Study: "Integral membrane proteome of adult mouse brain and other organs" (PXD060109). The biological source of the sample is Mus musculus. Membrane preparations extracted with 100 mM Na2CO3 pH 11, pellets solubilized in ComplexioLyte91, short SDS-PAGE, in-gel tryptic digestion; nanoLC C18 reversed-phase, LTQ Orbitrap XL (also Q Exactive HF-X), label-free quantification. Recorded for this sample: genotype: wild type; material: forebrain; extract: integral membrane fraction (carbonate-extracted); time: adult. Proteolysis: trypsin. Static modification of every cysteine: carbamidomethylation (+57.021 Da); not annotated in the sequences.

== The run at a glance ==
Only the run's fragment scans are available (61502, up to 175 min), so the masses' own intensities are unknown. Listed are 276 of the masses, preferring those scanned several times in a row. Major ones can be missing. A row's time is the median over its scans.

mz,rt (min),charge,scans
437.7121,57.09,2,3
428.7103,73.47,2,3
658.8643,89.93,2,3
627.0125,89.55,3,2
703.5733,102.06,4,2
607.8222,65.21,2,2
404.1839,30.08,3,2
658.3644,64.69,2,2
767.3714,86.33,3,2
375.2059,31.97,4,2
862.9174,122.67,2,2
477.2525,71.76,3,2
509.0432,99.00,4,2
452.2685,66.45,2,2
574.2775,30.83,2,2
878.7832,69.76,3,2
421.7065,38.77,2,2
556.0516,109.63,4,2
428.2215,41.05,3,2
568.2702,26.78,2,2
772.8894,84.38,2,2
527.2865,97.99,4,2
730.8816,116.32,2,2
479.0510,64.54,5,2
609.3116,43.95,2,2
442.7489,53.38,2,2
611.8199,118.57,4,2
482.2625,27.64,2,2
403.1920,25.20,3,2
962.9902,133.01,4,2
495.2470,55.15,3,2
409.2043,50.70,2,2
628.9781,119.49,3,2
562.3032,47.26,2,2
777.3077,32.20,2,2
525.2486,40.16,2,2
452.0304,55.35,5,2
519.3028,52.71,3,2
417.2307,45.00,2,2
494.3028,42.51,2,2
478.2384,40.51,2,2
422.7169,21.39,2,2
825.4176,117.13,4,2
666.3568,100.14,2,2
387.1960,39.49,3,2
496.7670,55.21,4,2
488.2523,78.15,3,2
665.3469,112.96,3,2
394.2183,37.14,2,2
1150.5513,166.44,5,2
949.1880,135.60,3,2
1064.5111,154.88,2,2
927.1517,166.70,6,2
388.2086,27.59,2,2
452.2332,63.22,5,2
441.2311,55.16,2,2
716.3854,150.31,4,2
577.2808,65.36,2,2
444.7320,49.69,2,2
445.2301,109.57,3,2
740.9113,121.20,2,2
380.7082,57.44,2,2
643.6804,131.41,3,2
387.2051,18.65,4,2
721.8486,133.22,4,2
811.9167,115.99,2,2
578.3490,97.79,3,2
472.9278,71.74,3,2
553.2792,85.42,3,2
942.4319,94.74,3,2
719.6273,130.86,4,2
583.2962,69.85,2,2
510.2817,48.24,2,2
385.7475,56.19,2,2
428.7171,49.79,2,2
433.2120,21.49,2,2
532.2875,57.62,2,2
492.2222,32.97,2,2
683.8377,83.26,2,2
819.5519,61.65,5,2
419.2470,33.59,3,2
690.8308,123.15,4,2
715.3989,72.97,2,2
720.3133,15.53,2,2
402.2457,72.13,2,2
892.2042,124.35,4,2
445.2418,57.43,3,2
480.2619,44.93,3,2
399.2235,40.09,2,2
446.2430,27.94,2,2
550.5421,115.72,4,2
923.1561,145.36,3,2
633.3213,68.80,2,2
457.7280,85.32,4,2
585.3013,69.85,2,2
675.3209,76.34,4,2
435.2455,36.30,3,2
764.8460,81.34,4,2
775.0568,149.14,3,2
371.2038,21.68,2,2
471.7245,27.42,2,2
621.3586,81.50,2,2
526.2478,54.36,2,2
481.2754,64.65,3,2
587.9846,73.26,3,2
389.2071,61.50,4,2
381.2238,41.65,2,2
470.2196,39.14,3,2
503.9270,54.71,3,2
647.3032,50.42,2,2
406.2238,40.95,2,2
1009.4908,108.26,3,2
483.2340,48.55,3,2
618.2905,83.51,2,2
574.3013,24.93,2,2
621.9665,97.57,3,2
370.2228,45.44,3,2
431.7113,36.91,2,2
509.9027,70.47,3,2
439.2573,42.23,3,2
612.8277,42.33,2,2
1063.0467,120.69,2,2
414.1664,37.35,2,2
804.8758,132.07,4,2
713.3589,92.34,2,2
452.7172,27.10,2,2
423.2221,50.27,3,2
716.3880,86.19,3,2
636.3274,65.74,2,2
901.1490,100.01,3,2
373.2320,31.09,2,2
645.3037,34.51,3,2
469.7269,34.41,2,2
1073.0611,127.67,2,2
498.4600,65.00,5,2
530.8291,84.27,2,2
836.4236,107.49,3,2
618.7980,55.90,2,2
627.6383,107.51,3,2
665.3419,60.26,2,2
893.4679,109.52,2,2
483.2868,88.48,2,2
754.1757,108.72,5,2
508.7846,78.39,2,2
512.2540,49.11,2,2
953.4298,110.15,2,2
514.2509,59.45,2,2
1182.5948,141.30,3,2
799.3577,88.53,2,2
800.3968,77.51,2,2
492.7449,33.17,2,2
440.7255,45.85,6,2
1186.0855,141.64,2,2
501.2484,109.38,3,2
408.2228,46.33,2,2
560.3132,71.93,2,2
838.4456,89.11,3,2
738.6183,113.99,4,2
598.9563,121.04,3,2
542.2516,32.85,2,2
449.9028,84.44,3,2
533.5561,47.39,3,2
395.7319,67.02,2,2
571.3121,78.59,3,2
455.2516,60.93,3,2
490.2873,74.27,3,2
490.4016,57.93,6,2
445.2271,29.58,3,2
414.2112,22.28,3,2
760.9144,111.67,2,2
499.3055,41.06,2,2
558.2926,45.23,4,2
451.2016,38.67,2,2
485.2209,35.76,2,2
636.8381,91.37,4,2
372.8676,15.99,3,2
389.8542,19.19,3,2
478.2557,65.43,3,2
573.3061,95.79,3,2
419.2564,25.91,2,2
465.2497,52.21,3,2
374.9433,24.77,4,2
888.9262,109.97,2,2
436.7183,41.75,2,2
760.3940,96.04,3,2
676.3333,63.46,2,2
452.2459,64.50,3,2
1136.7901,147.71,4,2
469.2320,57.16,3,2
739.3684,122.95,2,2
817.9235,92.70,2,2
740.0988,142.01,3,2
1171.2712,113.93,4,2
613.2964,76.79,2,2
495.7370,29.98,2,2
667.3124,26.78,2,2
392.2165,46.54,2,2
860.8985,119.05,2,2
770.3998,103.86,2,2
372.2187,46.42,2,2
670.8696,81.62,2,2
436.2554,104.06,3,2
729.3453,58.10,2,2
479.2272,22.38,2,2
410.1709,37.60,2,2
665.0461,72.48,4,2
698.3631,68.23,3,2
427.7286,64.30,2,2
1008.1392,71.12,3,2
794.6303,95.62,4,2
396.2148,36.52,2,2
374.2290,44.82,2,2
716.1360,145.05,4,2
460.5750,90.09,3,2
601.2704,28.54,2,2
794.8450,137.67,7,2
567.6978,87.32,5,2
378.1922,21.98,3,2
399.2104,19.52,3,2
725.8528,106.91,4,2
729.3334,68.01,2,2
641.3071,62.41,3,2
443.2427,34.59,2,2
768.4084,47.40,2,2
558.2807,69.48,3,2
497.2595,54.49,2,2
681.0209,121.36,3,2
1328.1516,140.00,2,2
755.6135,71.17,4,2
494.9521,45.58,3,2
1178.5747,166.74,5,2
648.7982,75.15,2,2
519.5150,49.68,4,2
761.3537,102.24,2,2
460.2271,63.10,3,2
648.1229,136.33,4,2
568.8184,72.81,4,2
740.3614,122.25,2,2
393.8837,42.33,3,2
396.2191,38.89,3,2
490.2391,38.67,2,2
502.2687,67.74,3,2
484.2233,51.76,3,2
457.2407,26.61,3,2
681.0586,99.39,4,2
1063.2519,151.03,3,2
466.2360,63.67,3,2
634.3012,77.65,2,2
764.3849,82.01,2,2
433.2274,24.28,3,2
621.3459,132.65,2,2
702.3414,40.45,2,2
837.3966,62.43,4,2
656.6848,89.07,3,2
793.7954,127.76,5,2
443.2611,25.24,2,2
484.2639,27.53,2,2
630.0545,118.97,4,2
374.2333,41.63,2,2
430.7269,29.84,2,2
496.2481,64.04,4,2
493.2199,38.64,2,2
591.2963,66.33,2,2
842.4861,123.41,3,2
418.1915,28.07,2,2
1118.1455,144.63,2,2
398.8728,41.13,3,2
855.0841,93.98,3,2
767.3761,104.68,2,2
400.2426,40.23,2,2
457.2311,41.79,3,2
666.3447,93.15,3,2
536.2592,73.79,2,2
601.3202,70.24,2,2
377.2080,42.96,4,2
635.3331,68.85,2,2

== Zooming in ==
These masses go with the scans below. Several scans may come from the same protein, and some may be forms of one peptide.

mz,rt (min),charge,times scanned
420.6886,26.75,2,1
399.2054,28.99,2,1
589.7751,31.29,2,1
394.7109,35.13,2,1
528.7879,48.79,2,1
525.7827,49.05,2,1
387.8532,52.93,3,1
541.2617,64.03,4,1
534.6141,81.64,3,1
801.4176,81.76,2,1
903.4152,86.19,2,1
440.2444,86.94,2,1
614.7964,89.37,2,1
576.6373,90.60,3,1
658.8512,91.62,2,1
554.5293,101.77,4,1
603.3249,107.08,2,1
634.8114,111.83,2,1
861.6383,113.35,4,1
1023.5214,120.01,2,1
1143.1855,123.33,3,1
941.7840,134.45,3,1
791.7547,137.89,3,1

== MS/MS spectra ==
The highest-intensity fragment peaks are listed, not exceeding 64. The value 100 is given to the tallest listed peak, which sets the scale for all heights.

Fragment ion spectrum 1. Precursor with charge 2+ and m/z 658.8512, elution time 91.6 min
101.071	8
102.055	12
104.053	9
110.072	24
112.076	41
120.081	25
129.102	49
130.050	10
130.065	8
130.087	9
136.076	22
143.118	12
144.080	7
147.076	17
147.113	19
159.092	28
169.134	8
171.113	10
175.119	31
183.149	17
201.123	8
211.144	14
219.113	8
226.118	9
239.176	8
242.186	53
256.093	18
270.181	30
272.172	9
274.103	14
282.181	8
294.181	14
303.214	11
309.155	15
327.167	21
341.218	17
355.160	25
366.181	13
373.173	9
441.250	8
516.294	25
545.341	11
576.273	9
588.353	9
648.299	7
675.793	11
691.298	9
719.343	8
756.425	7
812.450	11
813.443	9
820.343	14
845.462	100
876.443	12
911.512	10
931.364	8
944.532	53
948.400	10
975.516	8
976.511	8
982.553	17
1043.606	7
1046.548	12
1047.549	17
Peaks accounted for: 175.119 = y1, 545.341 = y5, 845.462 = y7, 944.532 = y8, 1043.606 = y9, 274.103 = b3, 373.173 = b4, 256.093 = b3-H2O, 355.160 = b4-H2O, 102.055 = a1, 159.092 = imm W
Putative peptide: EGSVVWNSAVLR
Confidence: 90%
Next best: none
From: CUB and Sushi multiple domains 2 (Csmd2, V9GX34)

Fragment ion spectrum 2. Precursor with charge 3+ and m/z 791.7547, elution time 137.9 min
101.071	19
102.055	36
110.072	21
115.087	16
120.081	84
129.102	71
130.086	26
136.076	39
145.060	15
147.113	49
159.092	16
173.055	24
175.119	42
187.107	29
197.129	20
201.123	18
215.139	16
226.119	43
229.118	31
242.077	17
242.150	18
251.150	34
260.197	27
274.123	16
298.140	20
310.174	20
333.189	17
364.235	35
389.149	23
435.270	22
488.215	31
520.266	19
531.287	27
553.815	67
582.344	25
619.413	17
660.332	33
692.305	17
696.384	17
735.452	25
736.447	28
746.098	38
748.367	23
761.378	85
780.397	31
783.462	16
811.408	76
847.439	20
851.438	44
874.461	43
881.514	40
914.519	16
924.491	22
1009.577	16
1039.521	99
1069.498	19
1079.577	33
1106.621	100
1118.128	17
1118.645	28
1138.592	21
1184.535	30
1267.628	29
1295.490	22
Peaks accounted for: 147.113 = y1, 260.197 = y2, 619.413 = y5, 881.514 = y7, 1009.577 = y8, 1106.621 = y9, 553.815 = y9^2, 251.150 = b2, 364.235 = b3, 435.270 = b4, 582.344 = b5, 696.384 = b6, 811.408 = b7, 924.491 = b8, 1039.521 = b9, 520.266 = b9^2, 1138.592 = b10, 1267.628 = b11, 129.102 = y1-H2O, 130.086 = y1-NH3, 201.123 = int. DI-CO, 226.119 = int. PQ, 229.118 = int. DI, 488.215 = int. PQFD, 748.367 = int. PQFDFL, 101.071 = imm Q, 102.055 = imm E, 110.072 = imm H, 120.081 = imm F
Putative peptide: IHLAFNDIDVEPQFDFLVIK
Confidence: 99%
Next best: none
From: CUB and Sushi multiple domains 2 (Csmd2, V9GX34)
Probable second peptide in the scan: LCDFGVSGQLIDSMANSFVGTR, 3+, precursor 792.04. Ions: 175.119 = y1, 274.123 = b2, 333.189 = y3, 389.149 = b3, 692.305 = b6, 780.397 = y7, 851.438 = y8, 1184.535 = y11

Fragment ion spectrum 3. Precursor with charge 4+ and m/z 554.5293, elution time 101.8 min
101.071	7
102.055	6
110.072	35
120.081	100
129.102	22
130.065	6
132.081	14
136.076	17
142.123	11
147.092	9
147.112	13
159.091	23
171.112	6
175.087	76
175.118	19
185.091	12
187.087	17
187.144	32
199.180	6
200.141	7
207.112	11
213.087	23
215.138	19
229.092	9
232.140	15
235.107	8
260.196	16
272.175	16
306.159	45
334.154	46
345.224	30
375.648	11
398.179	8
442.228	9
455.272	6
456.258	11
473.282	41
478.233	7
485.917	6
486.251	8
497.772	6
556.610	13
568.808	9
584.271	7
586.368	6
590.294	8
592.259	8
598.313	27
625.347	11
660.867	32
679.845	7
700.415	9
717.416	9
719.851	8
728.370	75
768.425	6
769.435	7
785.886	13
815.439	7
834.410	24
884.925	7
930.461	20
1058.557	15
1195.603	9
Peaks accounted for: 175.118 = y1, 232.140 = y2, 345.224 = y3, 473.282 = y4, 586.368 = y5, 700.415 = y6, 815.439 = y7, 930.461 = y8, 1058.557 = y9, 1195.603 = y10, 598.313 = y10^2, 679.845 = y11^2, 728.370 = y12^2, 485.917 = y12^3, 785.886 = y13^2, 834.410 = y14^2, 556.610 = y14^3, 884.925 = y15^2, 590.294 = y15^3, 334.154 = b2, 455.272 = y4-H2O, 456.258 = y4-NH3, 719.851 = y12-NH3^2, 306.159 = a2, 171.112 = int. IG, 185.091 = int. PD-CO, 187.144 = int. IT-CO, 213.087 = int. PD, 215.138 = int. IT, 398.179 = int. PYH, 101.071 = imm Q, 110.072 = imm H, 120.081 = imm F, 136.076 = imm Y, 159.091 = imm W, 486.251 = y12^3 isotope
Putative peptide: FWITPDPYHKDDNIQIGR
Confidence: 99%
Next best: none
From: MAM domain-containing glycosylphosphatidylinositol anchor protein 2 (Mdga2, P60755)

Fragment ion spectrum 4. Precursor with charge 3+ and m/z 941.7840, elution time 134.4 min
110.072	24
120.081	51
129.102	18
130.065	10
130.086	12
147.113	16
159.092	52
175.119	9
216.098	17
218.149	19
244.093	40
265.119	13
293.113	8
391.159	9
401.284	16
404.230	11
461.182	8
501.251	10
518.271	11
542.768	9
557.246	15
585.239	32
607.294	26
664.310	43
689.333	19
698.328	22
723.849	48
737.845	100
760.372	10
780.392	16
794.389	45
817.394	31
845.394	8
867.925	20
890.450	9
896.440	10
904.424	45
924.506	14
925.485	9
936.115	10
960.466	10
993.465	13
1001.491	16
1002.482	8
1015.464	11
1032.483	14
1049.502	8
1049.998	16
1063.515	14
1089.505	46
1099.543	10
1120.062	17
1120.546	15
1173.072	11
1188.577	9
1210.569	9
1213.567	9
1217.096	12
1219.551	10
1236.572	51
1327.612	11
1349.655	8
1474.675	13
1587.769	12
Peaks accounted for: 147.113 = y1, 218.149 = y2, 404.230 = y3, 518.271 = y4, 689.333 = y6, 760.372 = y7, 817.394 = y8, 904.424 = y9, 1032.483 = y10, 1089.505 = y11, 1236.572 = y12, 1349.655 = y13, 1063.515 = y19^2, 1120.062 = y20^2, 1188.577 = y21^2, 1217.096 = y22^2, 244.093 = b3, 391.159 = b4, 585.239 = b6, 698.328 = b7, 845.394 = b8, 1001.491 = b9, 501.251 = b9^2, 1213.567 = b11, 607.294 = b11^2, 1327.612 = b12, 664.310 = b12^2, 1474.675 = b13, 737.845 = b13^2, 1587.769 = b14, 794.389 = b14^2, 867.925 = b15^2, 896.440 = b16^2, 960.466 = b17^2, 1210.569 = b23^2, 129.102 = y1-H2O, 130.086 = y1-NH3, 1015.464 = y10-NH3, 1219.551 = y12-NH3, 216.098 = a3, 557.246 = a6, 936.115 = precursor-NH3^3, 110.072 = imm H, 120.081 = imm F, 159.092 = imm W
Putative peptide: (+27.99)-SGAFGHLFRPDNFIFGQSGAGNNWAK
Confidence: 75%
Next best: S(+27.99)GAFGHLFRPDNFIFGQSGAGNNWAK [10%]; other [15%]
The fragments leave the site open.
From: Tubulin beta-3 chain (Tubb3, Q9ERD7)

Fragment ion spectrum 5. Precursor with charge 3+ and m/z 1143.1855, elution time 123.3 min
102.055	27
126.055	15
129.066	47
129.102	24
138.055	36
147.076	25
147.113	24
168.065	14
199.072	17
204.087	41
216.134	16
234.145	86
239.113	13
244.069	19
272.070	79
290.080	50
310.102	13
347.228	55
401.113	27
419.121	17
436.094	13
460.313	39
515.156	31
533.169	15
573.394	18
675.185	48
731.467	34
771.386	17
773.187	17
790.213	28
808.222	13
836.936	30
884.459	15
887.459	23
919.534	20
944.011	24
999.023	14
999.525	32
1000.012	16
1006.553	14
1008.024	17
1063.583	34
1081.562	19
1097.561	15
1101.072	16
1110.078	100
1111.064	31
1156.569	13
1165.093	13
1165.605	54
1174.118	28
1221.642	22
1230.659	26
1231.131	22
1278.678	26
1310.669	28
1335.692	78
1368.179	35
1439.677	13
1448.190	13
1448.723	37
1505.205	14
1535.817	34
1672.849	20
Peaks accounted for: 147.113 = y1, 234.145 = y2, 347.228 = y3, 460.313 = y4, 573.394 = y5, 731.467 = y7, 919.534 = y9, 1006.553 = y10, 1063.583 = y11, 1221.642 = y13, 1278.678 = y14, 1335.692 = y15, 1535.817 = y17, 1672.849 = y18, 836.936 = y18^2, 887.459 = y19^2, 944.011 = y20^2, 1008.024 = y21^2, 1081.562 = y22^2, 1110.078 = y23^2, 1174.118 = y24^2, 1230.659 = y25^2, 1310.669 = y26^2, 1368.179 = y27^2, 1448.190 = y28^2, 1505.205 = y29^2, 290.080 = b2, 419.121 = b3, 533.169 = b4, 808.222 = b6, 129.102 = y1-H2O, 216.134 = y2-H2O, 999.023 = y21-H2O^2, 999.525 = y21-NH3^2, 1101.072 = y23-H2O^2, 1165.093 = y24-H2O^2, 1165.605 = y24-NH3^2, 1439.677 = y28-NH3^2, 272.070 = b2-H2O, 401.113 = b3-H2O, 515.156 = b4-H2O, 675.185 = b5-H2O, 790.213 = b6-H2O, 102.055 = a1, 239.113 = int. TH, 436.094 = int. CDC
Putative peptide: ECENCDCLQGFQLTHSLGGGTGSGMGTLLISK
Confidence: 99%
Next best: none
From: Tubulin beta-3 chain (Tubb3, Q9ERD7)

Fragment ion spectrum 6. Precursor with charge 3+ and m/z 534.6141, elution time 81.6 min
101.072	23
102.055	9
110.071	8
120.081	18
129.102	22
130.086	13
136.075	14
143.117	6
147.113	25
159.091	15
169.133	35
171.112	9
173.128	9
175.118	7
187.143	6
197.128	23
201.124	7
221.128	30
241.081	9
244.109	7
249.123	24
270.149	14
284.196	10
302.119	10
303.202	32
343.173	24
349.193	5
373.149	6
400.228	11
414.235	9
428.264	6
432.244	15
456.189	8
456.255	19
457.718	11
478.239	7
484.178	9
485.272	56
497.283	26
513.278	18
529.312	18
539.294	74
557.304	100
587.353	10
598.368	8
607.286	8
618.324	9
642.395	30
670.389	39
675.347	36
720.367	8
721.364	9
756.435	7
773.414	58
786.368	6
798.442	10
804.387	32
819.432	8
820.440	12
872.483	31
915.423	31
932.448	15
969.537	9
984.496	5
Peaks accounted for: 147.113 = y1, 303.202 = y3, 432.244 = y4, 618.324 = y5, 675.347 = y6, 804.387 = y7, 932.448 = y8, 343.173 = b3, 456.255 = b4, 557.304 = b5, 670.389 = b6, 798.442 = b7, 129.102 = y1-H2O, 130.086 = y1-NH3, 414.235 = y4-H2O, 786.368 = y7-H2O, 915.423 = y8-NH3, 457.718 = y8-H2O^2, 539.294 = b5-H2O, 270.149 = b5-H2O^2, 428.264 = a4, 529.312 = a5, 642.395 = a6, 244.109 = int. GW, 373.149 = int. EGW, 101.072 = imm Q, 102.055 = imm E, 159.091 = imm W
Putative peptide: RGEITIQEGWEGVK
Confidence: 99%
Next best: none
From: Ras-related protein Rab-39B (Rab39b, Q8BHC1)

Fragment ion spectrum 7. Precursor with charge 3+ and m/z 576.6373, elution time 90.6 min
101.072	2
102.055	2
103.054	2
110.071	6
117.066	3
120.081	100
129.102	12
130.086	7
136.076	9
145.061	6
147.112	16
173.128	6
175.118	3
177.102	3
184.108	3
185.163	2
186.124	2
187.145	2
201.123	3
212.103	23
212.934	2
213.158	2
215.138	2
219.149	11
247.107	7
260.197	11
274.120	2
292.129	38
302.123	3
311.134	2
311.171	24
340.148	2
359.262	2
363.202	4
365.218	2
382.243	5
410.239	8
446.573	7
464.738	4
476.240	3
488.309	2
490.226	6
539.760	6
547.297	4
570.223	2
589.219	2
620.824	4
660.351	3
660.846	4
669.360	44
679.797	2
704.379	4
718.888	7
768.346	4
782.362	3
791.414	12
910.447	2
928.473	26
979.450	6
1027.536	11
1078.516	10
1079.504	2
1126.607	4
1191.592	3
Peaks accounted for: 147.112 = y1, 260.197 = y2, 359.262 = y3, 488.309 = y4, 704.379 = y6, 791.414 = y7, 928.473 = y8, 464.738 = y8^2, 1027.536 = y9, 1126.607 = y10, 620.824 = y11^2, 669.360 = y12^2, 718.888 = y13^2, 145.061 = b2, 292.129 = b3, 129.102 = y1-H2O, 130.086 = y1-NH3, 910.447 = y8-H2O, 660.351 = y12-H2O^2, 660.846 = y12-NH3^2, 274.120 = b3-H2O, 117.066 = a2, 184.108 = int. PN-CO, 185.163 = int. VI-CO, 212.103 = int. PN, 213.158 = int. VI, 311.171 = int. VPN, 410.239 = int. VPNV, 547.297 = int. PNVVH, 102.055 = imm E, 110.071 = imm H, 120.081 = imm F
Putative peptide: SGFVPNVVHSSEEVIK
Confidence: 99%
Next best: none
From: Ras-related protein Rab-39B (Rab39b, Q8BHC1)

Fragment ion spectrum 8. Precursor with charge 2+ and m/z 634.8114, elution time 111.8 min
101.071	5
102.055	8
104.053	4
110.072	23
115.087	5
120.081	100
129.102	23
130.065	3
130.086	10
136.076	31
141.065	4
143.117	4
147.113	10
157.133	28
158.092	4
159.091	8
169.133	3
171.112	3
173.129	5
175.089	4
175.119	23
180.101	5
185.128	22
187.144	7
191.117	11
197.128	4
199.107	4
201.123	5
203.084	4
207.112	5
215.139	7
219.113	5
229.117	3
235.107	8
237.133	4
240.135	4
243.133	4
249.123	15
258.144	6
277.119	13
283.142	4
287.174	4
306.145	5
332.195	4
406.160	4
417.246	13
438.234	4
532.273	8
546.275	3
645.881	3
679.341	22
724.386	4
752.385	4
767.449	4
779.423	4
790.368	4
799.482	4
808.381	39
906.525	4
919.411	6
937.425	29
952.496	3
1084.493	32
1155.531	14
Peaks accounted for: 175.119 = y1, 417.246 = y3, 532.273 = y4, 679.341 = y5, 808.381 = y6, 937.425 = y7, 1084.493 = y8, 1155.531 = y9, 185.128 = b2, 332.195 = b3, 158.092 = y1-NH3, 790.368 = y6-H2O, 919.411 = y7-H2O, 157.133 = a2, 191.117 = int. AF-CO, 201.123 = int. DL-CO, 215.139 = int. LE-CO, 219.113 = int. AF, 229.117 = int. DL, 243.133 = int. LE, 249.123 = int. FE-CO, 277.119 = int. FE, 406.160 = int. FEE, 102.055 = imm E, 120.081 = imm F
Putative peptide: LAFEEFDLER
Confidence: 99%
Next best: none
From: CUB and Sushi multiple domains 2 (Csmd2, V9GX34)

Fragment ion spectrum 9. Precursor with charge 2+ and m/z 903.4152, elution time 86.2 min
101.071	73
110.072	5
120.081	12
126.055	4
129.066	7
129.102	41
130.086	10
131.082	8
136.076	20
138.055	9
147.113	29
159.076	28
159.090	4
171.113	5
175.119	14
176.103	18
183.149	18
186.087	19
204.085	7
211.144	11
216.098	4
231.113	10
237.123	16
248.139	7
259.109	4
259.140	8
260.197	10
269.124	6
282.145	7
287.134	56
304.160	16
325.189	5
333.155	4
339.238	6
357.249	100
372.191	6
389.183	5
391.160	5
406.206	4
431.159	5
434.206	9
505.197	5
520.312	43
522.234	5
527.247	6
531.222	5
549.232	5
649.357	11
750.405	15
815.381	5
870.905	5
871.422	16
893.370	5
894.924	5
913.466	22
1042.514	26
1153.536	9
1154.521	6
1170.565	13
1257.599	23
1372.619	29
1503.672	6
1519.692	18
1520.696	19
Peaks accounted for: 147.113 = y1, 260.197 = y2, 357.249 = y3, 520.312 = y4, 649.357 = y5, 750.405 = y6, 913.466 = y7, 1042.514 = y8, 1170.565 = y9, 1257.599 = y10, 1372.619 = y11, 1519.692 = y12, 159.076 = b2, 287.134 = b3, 434.206 = b4, 549.232 = b5, 893.370 = b8, 129.102 = y1-H2O, 130.086 = y1-NH3, 339.238 = y3-H2O, 1153.536 = y9-NH3, 815.381 = y13-H2O^2, 269.124 = b3-H2O, 531.222 = b5-H2O, 131.082 = a2, 259.140 = a3, 406.206 = a4, 183.149 = int. PL-CO, 186.087 = int. GQ, 211.144 = int. PL, 216.098 = int. SQ, 333.155 = int. GQF, 391.160 = int. QFD, 101.071 = imm Q, 120.081 = imm F, 136.076 = imm Y, 1520.696 = y12 isotope
Putative peptide: TGQFDSQEYTEYPLK
Confidence: 99%
Next best: none
From: MAM domain-containing glycosylphosphatidylinositol anchor protein 2 (Mdga2, P60755)

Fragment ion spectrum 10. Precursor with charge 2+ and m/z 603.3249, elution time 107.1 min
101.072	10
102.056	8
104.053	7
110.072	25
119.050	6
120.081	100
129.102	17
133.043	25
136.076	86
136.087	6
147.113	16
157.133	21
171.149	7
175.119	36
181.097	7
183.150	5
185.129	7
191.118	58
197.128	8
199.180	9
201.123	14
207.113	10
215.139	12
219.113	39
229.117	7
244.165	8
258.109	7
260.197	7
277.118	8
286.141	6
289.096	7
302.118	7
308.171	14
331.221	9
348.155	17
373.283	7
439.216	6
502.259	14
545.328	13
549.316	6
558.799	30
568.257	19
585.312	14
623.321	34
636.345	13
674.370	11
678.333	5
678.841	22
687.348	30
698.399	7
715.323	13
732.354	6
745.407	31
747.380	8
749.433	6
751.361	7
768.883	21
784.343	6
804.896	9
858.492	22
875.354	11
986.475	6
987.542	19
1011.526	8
Peaks accounted for: 147.113 = y1, 260.197 = y2, 373.283 = y3, 545.328 = y5, 674.370 = y6, 745.407 = y7, 858.492 = y8, 987.542 = y9, 219.113 = b2, 348.155 = b3, 129.102 = y1-H2O, 558.799 = y10-H2O^2, 191.118 = a2, 258.109 = int. AEG, 286.141 = int. GDL, 102.056 = imm E, 120.081 = imm F
Putative peptide: AFELAEGDLLK
Confidence: 99%
Next best: none
From: CUB and Sushi multiple domains 2 (Csmd2, V9GX34)
Probable second peptide in the scan: VAHMEFCYQELCQLAAERR, 4+, precursor 603.53. Ions: 175.119 = y1, 308.171 = b3, 331.221 = y2, 568.257 = b5, 715.323 = b6, 875.354 = b7

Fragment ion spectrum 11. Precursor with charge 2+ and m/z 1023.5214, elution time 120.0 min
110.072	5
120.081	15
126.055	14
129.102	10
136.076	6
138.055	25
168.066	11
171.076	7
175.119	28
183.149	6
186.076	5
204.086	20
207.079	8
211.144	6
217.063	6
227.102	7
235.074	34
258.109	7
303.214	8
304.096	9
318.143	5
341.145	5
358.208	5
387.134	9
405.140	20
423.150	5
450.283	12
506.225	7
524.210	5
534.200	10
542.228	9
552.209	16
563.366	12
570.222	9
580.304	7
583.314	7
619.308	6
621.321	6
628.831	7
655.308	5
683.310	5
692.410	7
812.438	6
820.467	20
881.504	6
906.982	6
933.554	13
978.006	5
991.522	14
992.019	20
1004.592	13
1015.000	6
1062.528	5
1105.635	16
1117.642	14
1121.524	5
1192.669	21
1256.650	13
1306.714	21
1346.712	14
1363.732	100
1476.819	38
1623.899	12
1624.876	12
Peaks accounted for: 175.119 = y1, 303.214 = y2, 450.283 = y3, 563.366 = y4, 692.410 = y5, 820.467 = y6, 933.554 = y7, 1004.592 = y8, 1105.635 = y9, 1192.669 = y10, 1306.714 = y11, 1363.732 = y12, 1476.819 = y13, 1623.899 = y14, 235.074 = b2, 423.150 = b4, 570.222 = b5, 683.310 = b6, 1346.712 = y12-NH3, 171.076 = b2-CH4SO, 217.063 = b2-H2O, 258.109 = b3-CH4SO, 304.096 = b3-H2O, 405.140 = b4-H2O, 506.225 = b5-CH4SO, 552.209 = b5-H2O, 619.308 = b6-CH4SO, 207.079 = a2, 542.228 = a5, 655.308 = a6, 991.522 = precursor-CH4SO^2, 1015.000 = precursor-NH3^2, 120.081 = imm F, 992.019 = precursor-CH4SO^2 isotope
Putative peptide: M(+15.99)SSTFIGNSTAIQELFKR
Confidence: 99%
Next best: none
From: Tubulin beta-3 chain (Tubb3, Q9ERD7)

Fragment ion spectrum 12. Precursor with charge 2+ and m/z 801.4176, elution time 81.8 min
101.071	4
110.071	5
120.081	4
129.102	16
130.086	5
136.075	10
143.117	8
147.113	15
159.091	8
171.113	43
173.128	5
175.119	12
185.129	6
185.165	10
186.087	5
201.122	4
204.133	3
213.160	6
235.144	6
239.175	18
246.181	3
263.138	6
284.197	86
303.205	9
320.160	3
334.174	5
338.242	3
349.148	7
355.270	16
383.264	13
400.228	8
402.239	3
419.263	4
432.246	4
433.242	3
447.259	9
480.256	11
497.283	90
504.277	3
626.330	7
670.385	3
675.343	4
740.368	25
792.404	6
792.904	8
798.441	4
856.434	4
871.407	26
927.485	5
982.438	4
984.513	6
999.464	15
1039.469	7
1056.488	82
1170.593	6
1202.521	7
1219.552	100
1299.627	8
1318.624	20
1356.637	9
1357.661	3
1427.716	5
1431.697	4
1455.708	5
Same neutral mass as scan 6, in a different charge state and at about the same time. Shared peaks include that scan's b6, b7, y1, y3, y4 and y6.
Peaks accounted for: 147.113 = y1, 246.181 = y2, 303.205 = y3, 432.246 = y4, 675.343 = y6, 670.385 = b6, 798.441 = b7, 927.485 = b8, 984.513 = b9, 1170.593 = b10, 1299.627 = b11, 1356.637 = b12, 1455.708 = b13, 129.102 = y1-H2O, 130.086 = y1-NH3, 1427.716 = y13-H2O, 792.404 = precursor-H2O^2, 792.904 = precursor-NH3^2, 101.071 = imm Q, 159.091 = imm W
Putative peptide: RGEITIQEGWEGVK
Confidence: 90%
Next best: none
From: Ras-related protein Rab-39B (Rab39b, Q8BHC1)

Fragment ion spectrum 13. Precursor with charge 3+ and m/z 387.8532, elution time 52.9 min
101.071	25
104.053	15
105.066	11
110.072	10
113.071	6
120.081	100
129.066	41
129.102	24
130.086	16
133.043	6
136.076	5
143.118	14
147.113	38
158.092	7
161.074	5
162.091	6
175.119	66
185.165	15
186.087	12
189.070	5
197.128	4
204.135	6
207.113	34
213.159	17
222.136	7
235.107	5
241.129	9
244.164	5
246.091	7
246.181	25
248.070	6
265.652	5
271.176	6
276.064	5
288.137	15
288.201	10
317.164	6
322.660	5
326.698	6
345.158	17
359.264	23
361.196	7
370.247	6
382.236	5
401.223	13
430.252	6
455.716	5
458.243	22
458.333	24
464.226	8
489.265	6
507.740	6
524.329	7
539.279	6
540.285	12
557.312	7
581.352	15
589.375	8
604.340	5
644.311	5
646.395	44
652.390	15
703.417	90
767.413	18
Peaks accounted for: 175.119 = y1, 288.201 = y2, 524.329 = y4, 581.352 = y5, 652.390 = y6, 326.698 = y6^2, 767.413 = y7, 464.226 = y8^2, 507.740 = y9^2, 235.107 = b2, 158.092 = y1-NH3, 271.176 = y2-NH3, 370.247 = y3-NH3, 455.716 = y8-NH3^2, 207.113 = a2, 110.072 = imm H, 120.081 = imm F, 133.043 = imm C(cam)
Putative peptide: FSCDAGHVLR
Confidence: 99%
Next best: none
From: CUB and Sushi multiple domains 2 (Csmd2, V9GX34)
Probable second peptide in the scan: AGGMVLVK, 2+, precursor 387.73. Ions: 129.066 = b2, 147.113 = y1, 186.087 = b3, 246.181 = y2, 359.264 = y3, 458.333 = y4, 589.375 = y5, 646.395 = y6, 703.417 = y7

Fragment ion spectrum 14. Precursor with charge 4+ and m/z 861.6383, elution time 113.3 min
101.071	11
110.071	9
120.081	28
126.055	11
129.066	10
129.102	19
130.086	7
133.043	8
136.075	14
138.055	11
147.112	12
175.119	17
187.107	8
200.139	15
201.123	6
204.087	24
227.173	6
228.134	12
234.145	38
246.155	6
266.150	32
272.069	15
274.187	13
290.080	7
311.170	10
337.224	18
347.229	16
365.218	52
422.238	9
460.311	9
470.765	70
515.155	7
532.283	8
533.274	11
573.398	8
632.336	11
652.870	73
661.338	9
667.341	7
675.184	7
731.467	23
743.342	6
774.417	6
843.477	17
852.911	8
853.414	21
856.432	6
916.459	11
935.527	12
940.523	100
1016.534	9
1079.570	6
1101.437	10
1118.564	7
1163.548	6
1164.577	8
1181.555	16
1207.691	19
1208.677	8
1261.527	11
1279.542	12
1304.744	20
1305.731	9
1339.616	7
Relative to scan 5, this peptide measures about 15.99 Da heavier. Shared peaks include scan 5's b2, y1, y2, y3, y4, y5 and y7. Shifted by that mass: scan 5's y9 to 935.527, y11 to 1079.570.
Peaks accounted for: 147.112 = y1, 234.145 = y2, 347.229 = y3, 460.311 = y4, 573.398 = y5, 731.467 = y7, 935.527 = y9, 1079.570 = y11, 290.080 = b2, 129.102 = y1-H2O, 130.086 = y1-NH3, 667.341 = y15-H2O^2, 272.069 = b2-H2O, 515.155 = b4-H2O, 675.184 = b5-H2O, 228.134 = int. LGG, 101.071 = imm Q, 110.071 = imm H, 120.081 = imm F, 133.043 = imm C(cam)
Putative peptide: ECENCDCLQGFQLTHSLGGGTGSGM(+15.99)GTLLISK
Confidence: 90%
Next best: none
From: Tubulin beta-3 chain (Tubb3, Q9ERD7)

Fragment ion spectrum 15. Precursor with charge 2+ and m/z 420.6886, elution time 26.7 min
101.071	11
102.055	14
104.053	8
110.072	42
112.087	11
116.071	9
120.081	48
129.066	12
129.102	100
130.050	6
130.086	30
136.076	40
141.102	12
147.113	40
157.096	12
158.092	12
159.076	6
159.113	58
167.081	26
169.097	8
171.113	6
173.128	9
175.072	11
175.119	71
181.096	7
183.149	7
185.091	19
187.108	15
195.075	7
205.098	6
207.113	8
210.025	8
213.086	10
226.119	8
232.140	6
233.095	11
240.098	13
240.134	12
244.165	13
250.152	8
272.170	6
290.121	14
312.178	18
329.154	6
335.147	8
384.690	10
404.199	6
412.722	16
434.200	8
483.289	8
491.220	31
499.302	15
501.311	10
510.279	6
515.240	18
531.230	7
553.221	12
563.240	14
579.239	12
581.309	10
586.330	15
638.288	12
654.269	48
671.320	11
Peaks accounted for: 175.119 = y1, 335.147 = y2, 553.221 = y4, 654.269 = y5, 187.108 = b2, 158.092 = y1-NH3, 169.097 = b2-H2O, 159.113 = a2, 104.053 = imm M, 112.087 = imm R-NH3
Putative peptide: SVTMSCR
Confidence: 80%
Next best: other [20%]
From: MAM domain-containing glycosylphosphatidylinositol anchor protein 2 (Mdga2, P60755), if the peptide is right

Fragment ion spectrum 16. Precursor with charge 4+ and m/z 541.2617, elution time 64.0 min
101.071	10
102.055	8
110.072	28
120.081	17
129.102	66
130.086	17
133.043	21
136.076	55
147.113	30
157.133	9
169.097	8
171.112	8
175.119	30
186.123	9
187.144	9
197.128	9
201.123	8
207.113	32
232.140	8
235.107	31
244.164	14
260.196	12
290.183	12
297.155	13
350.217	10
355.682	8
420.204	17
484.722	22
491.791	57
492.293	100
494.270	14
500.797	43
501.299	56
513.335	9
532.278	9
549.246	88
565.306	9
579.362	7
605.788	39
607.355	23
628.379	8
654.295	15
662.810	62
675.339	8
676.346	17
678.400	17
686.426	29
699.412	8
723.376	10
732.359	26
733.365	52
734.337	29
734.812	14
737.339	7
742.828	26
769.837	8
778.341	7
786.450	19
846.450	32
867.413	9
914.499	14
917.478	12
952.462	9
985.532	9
Peaks accounted for: 175.119 = y1, 355.682 = y5^2, 420.204 = y6^2, 484.722 = y7^2, 549.246 = y8^2, 605.788 = y9^2, 662.810 = y10^2, 742.828 = y11^2, 778.341 = y12^2, 350.217 = b3, 494.270 = b5, 607.355 = b6, 678.400 = b7, 952.462 = b9, 654.295 = y10-NH3^2, 769.837 = y12-NH3^2, 579.362 = a6, 102.055 = imm E, 110.072 = imm H, 133.043 = imm C(cam), 136.076 = imm Y
Putative peptide: IVHSGLACNIEEERYSER
Confidence: 99%
Next best: none
From: MAM domain-containing glycosylphosphatidylinositol anchor protein 2 (Mdga2, P60755)

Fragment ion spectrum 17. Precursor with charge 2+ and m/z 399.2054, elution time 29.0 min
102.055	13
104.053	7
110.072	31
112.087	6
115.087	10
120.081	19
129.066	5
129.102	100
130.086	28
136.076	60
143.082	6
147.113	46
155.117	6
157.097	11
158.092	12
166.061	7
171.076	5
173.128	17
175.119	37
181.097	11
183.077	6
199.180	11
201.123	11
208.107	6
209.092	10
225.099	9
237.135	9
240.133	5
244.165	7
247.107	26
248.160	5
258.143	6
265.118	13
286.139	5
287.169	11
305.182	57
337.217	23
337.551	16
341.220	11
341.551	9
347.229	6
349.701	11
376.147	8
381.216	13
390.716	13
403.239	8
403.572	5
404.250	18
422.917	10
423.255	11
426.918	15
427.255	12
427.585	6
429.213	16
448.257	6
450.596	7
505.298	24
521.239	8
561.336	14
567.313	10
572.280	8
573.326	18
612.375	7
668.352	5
Peaks accounted for: 147.113 = y1, 248.160 = y2, 305.182 = y3, 404.250 = y4, 505.298 = y5, 129.102 = y1-H2O, 130.086 = y1-NH3, 287.169 = y3-H2O, 376.147 = b3-H2O, 102.055 = a1, 265.118 = a2, 240.133 = int. TVG-H2O, 258.143 = int. TVG, 136.076 = imm Y
Putative peptide: EYTVGTK
Confidence: 99%
Next best: none
From: CUB and Sushi multiple domains 2 (Csmd2, V9GX34)

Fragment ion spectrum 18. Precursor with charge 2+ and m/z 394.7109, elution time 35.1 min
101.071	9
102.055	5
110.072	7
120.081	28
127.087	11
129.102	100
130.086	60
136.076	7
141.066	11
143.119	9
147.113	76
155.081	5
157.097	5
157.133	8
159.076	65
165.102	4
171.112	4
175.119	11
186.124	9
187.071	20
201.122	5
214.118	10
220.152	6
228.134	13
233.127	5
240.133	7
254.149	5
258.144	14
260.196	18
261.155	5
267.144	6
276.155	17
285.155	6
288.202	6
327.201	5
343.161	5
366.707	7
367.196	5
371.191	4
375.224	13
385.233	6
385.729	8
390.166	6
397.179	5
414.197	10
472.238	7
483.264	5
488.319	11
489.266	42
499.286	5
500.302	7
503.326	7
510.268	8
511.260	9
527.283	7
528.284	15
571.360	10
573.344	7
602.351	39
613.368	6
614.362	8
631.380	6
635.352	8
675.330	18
Peaks accounted for: 147.113 = y1, 276.155 = y2, 375.224 = y3, 489.266 = y4, 602.351 = y5, 187.071 = b2, 414.197 = b4, 129.102 = y1-H2O, 130.086 = y1-NH3, 258.144 = y2-H2O, 472.238 = y4-NH3, 159.076 = a2, 186.124 = int. NV-CO, 214.118 = int. NV, 228.134 = int. IN, 327.201 = int. INV, 343.161 = int. NVE, 102.055 = imm E
Putative peptide: DAINVEK
Confidence: 99%
Next best: none
From: Ras-related protein Rab-39B (Rab39b, Q8BHC1) (or a close relative)

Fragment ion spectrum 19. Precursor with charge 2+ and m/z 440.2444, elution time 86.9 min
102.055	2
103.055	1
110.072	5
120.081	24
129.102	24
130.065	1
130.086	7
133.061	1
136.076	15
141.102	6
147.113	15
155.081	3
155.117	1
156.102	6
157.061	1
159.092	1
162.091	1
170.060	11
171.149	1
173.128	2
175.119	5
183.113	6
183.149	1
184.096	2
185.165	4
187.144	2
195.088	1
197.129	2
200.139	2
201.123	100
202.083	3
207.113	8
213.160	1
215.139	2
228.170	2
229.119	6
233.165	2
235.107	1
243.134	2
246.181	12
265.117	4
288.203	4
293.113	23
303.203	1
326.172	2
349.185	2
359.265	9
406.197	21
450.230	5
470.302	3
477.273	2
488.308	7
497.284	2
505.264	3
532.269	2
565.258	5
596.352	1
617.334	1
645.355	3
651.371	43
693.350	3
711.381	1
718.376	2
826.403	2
Peaks accounted for: 147.113 = y1, 246.181 = y2, 359.265 = y3, 488.308 = y4, 651.371 = y5, 229.119 = b2, 129.102 = y1-H2O, 130.086 = y1-NH3, 228.170 = y2-H2O, 470.302 = y4-H2O, 201.123 = a2, 185.165 = int. LV-CO, 213.160 = int. LV, 215.139 = int. EL-CO, 243.134 = int. EL, 265.117 = int. YE-CO, 293.113 = int. YE, 406.197 = int. IYE, 505.264 = int. YELV, 102.055 = imm E, 136.076 = imm Y
Putative peptide: DIYELVK
Confidence: 99%
Next best: none
From: Ras-related protein Rab-39B (Rab39b, Q8BHC1)

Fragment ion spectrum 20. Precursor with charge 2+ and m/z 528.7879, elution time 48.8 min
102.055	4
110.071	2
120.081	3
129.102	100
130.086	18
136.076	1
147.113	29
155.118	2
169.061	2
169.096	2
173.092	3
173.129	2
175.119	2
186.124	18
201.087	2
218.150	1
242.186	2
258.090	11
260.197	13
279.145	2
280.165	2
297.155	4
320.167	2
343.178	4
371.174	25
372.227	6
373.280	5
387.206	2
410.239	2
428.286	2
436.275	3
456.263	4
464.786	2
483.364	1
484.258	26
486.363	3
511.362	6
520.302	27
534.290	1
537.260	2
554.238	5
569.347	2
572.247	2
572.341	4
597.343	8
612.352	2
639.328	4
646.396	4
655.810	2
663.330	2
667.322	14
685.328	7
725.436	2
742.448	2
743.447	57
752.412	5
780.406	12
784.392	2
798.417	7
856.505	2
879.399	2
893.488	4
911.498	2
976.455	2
Peaks accounted for: 147.113 = y1, 260.197 = y2, 428.286 = y4, 572.341 = y6, 742.448 = y8, 201.087 = b2, 129.102 = y1-H2O, 130.086 = y1-NH3, 242.186 = y2-H2O, 484.258 = y10-H2O^2, 173.092 = a2, 102.055 = imm E
Putative peptide: AENGLGSPAIK
Confidence: 99%
Next best: none
From: MAM domain-containing glycosylphosphatidylinositol anchor protein 2 (Mdga2, P60755)
Probable second peptide in the scan: EGKPCIIIK, 2+, precursor 529.31. Ions: 373.280 = y3, 486.363 = y4, 572.247 = b5, 646.396 = y5, 743.447 = y6, 798.417 = b7, 911.498 = b8

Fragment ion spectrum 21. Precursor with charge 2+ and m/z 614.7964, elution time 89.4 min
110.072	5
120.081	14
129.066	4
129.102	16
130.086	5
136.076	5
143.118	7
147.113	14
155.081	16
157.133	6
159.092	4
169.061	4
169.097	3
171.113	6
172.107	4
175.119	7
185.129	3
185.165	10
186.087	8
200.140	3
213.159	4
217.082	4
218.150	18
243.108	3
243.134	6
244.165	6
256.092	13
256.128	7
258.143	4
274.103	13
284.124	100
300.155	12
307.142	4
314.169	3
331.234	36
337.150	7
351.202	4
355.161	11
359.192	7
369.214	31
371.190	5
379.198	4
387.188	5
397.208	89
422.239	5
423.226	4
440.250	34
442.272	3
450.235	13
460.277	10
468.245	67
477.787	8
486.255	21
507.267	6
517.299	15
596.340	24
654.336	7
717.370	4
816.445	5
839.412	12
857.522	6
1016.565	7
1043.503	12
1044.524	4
Peaks accounted for: 175.119 = y1, 507.267 = y4, 654.336 = y5, 839.412 = y7, 1043.503 = y9, 186.087 = b2, 243.108 = b3, 169.061 = b2-NH3, 120.081 = imm F
Putative peptide: GQGFGQFGFQR
Confidence: 90%
Next best: none
From: CUB and Sushi multiple domains 2 (Csmd2, V9GX34)

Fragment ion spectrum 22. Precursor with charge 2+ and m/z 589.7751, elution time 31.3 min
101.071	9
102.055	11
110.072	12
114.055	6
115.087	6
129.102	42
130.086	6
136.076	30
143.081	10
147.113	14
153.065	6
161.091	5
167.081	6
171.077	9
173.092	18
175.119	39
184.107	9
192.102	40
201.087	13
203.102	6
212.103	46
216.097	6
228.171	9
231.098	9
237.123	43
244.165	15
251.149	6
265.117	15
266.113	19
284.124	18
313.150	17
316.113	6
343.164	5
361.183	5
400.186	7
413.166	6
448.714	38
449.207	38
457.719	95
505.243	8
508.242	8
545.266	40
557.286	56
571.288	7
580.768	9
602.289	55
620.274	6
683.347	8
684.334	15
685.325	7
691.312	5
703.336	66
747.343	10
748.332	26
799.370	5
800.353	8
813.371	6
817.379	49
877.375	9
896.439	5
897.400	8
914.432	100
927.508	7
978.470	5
Peaks accounted for: 175.119 = y1, 361.183 = y3, 545.266 = y5, 602.289 = y6, 703.336 = y7, 817.379 = y8, 914.432 = y9, 457.719 = y9^2, 508.242 = y10^2, 265.117 = b2, 685.325 = y7-H2O, 343.164 = y7-H2O^2, 799.370 = y8-H2O, 400.186 = y8-H2O^2, 897.400 = y9-NH3, 448.714 = y9-H2O^2, 449.207 = y9-NH3^2, 800.353 = b8-H2O, 237.123 = a2, 580.768 = precursor-H2O^2, 184.107 = int. PN-CO, 212.103 = int. PN, 216.097 = int. NT, 313.150 = int. TPN, 136.076 = imm Y
Putative peptide: YTPNTGPSADR
Confidence: 99%
Next best: none
From: MAM domain-containing glycosylphosphatidylinositol anchor protein 2 (Mdga2, P60755)

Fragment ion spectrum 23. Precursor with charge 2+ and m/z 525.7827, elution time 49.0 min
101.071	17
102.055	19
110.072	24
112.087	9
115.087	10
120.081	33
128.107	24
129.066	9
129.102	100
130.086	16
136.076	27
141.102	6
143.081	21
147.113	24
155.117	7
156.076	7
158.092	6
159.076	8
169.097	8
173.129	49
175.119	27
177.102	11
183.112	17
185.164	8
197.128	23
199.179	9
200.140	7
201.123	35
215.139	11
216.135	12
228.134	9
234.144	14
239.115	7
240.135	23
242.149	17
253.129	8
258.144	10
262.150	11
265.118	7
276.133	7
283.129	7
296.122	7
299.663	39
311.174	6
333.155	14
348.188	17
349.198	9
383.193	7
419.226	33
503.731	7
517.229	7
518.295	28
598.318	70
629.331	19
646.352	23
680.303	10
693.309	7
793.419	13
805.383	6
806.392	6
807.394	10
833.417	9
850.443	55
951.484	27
Peaks accounted for: 147.113 = y1, 234.144 = y2, 348.188 = y3, 419.226 = y4, 518.295 = y5, 646.352 = y6, 793.419 = y7, 850.443 = y8, 951.484 = y9, 201.123 = b2, 258.144 = b3, 129.102 = y1-H2O, 130.086 = y1-NH3, 216.135 = y2-H2O, 629.331 = y6-NH3, 833.417 = y8-NH3, 183.112 = b2-H2O, 240.135 = b3-H2O, 173.129 = a2, 159.076 = int. TG, 200.140 = int. QV-CO, 228.134 = int. QV, 276.133 = int. FQ, 333.155 = int. GFQ, 101.071 = imm Q, 120.081 = imm F
Putative peptide: VTGFQVANSK
Confidence: 99%
Next best: none
From: CUB and Sushi multiple domains 2 (Csmd2, V9GX34)

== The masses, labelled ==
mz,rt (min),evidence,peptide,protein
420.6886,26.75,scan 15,SVTMSCR (uncertain),"Mdga2, if the peptide is right"
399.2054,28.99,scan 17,EYTVGTK,Csmd2
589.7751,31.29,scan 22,YTPNTGPSADR,Mdga2
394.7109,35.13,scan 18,DAINVEK,Rab39b (or a close relative)
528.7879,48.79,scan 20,AENGLGSPAIK,Mdga2
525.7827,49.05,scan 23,VTGFQVANSK,Csmd2
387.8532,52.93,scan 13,FSCDAGHVLR,Csmd2
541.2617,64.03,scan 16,IVHSGLACNIEEERYSER,Mdga2
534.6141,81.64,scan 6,RGEITIQEGWEGVK,Rab39b
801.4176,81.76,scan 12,RGEITIQEGWEGVK,Rab39b
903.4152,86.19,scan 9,TGQFDSQEYTEYPLK,Mdga2
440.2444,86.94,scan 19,DIYELVK,Rab39b
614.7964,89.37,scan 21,GQGFGQFGFQR,Csmd2
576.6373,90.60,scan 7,SGFVPNVVHSSEEVIK,Rab39b
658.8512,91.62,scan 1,EGSVVWNSAVLR,Csmd2
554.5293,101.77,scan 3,FWITPDPYHKDDNIQIGR,Mdga2
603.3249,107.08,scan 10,AFELAEGDLLK,Csmd2
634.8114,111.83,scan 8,LAFEEFDLER,Csmd2
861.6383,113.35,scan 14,ECENCDCLQGFQLTHSLGGGTGSGM(+15.99)GTLLISK,Tubb3
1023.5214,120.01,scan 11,M(+15.99)SSTFIGNSTAIQELFKR,Tubb3
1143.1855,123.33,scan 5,ECENCDCLQGFQLTHSLGGGTGSGMGTLLISK,Tubb3
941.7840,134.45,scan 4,(+27.99)-SGAFGHLFRPDNFIFGQSGAGNNWAK (site uncertain),Tubb3
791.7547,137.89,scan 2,IHLAFNDIDVEPQFDFLVIK,Csmd2

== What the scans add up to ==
- Scans 1, 2, 8, 10, 13, 17, 21 and 23: 8 peptides of CUB and Sushi multiple domains 2 (Csmd2, V9GX34). These scans cover residues 491-500, 661-680, 781-792, 1187-1197, 2549-2555, 2983-2992, 3420-3429 and 3501-3511 of its 3611 residues.
- Scans 3, 9, 16, 20 and 22: 5 peptides of MAM domain-containing glycosylphosphatidylinositol anchor protein 2 (Mdga2, P60755). These scans cover residues 31-48, 112-122, 336-353, 585-599 and 773-783 of its 949 residues. Scan 15 may belong here too.
- Scans 4, 5, 11 and 14: 3 peptides of Tubulin beta-3 chain (Tubb3, Q9ERD7). These scans cover residues 78-103, 123-154 and 363-380 of its 450 residues.
- Scans 6, 7, 12, 18 and 19: 4 peptides of Ras-related protein Rab-39B (Rab39b, Q8BHC1). These scans cover residues 156-162 and 170-206 of its 213 residues. 1 of the peptides could also come from a close relative.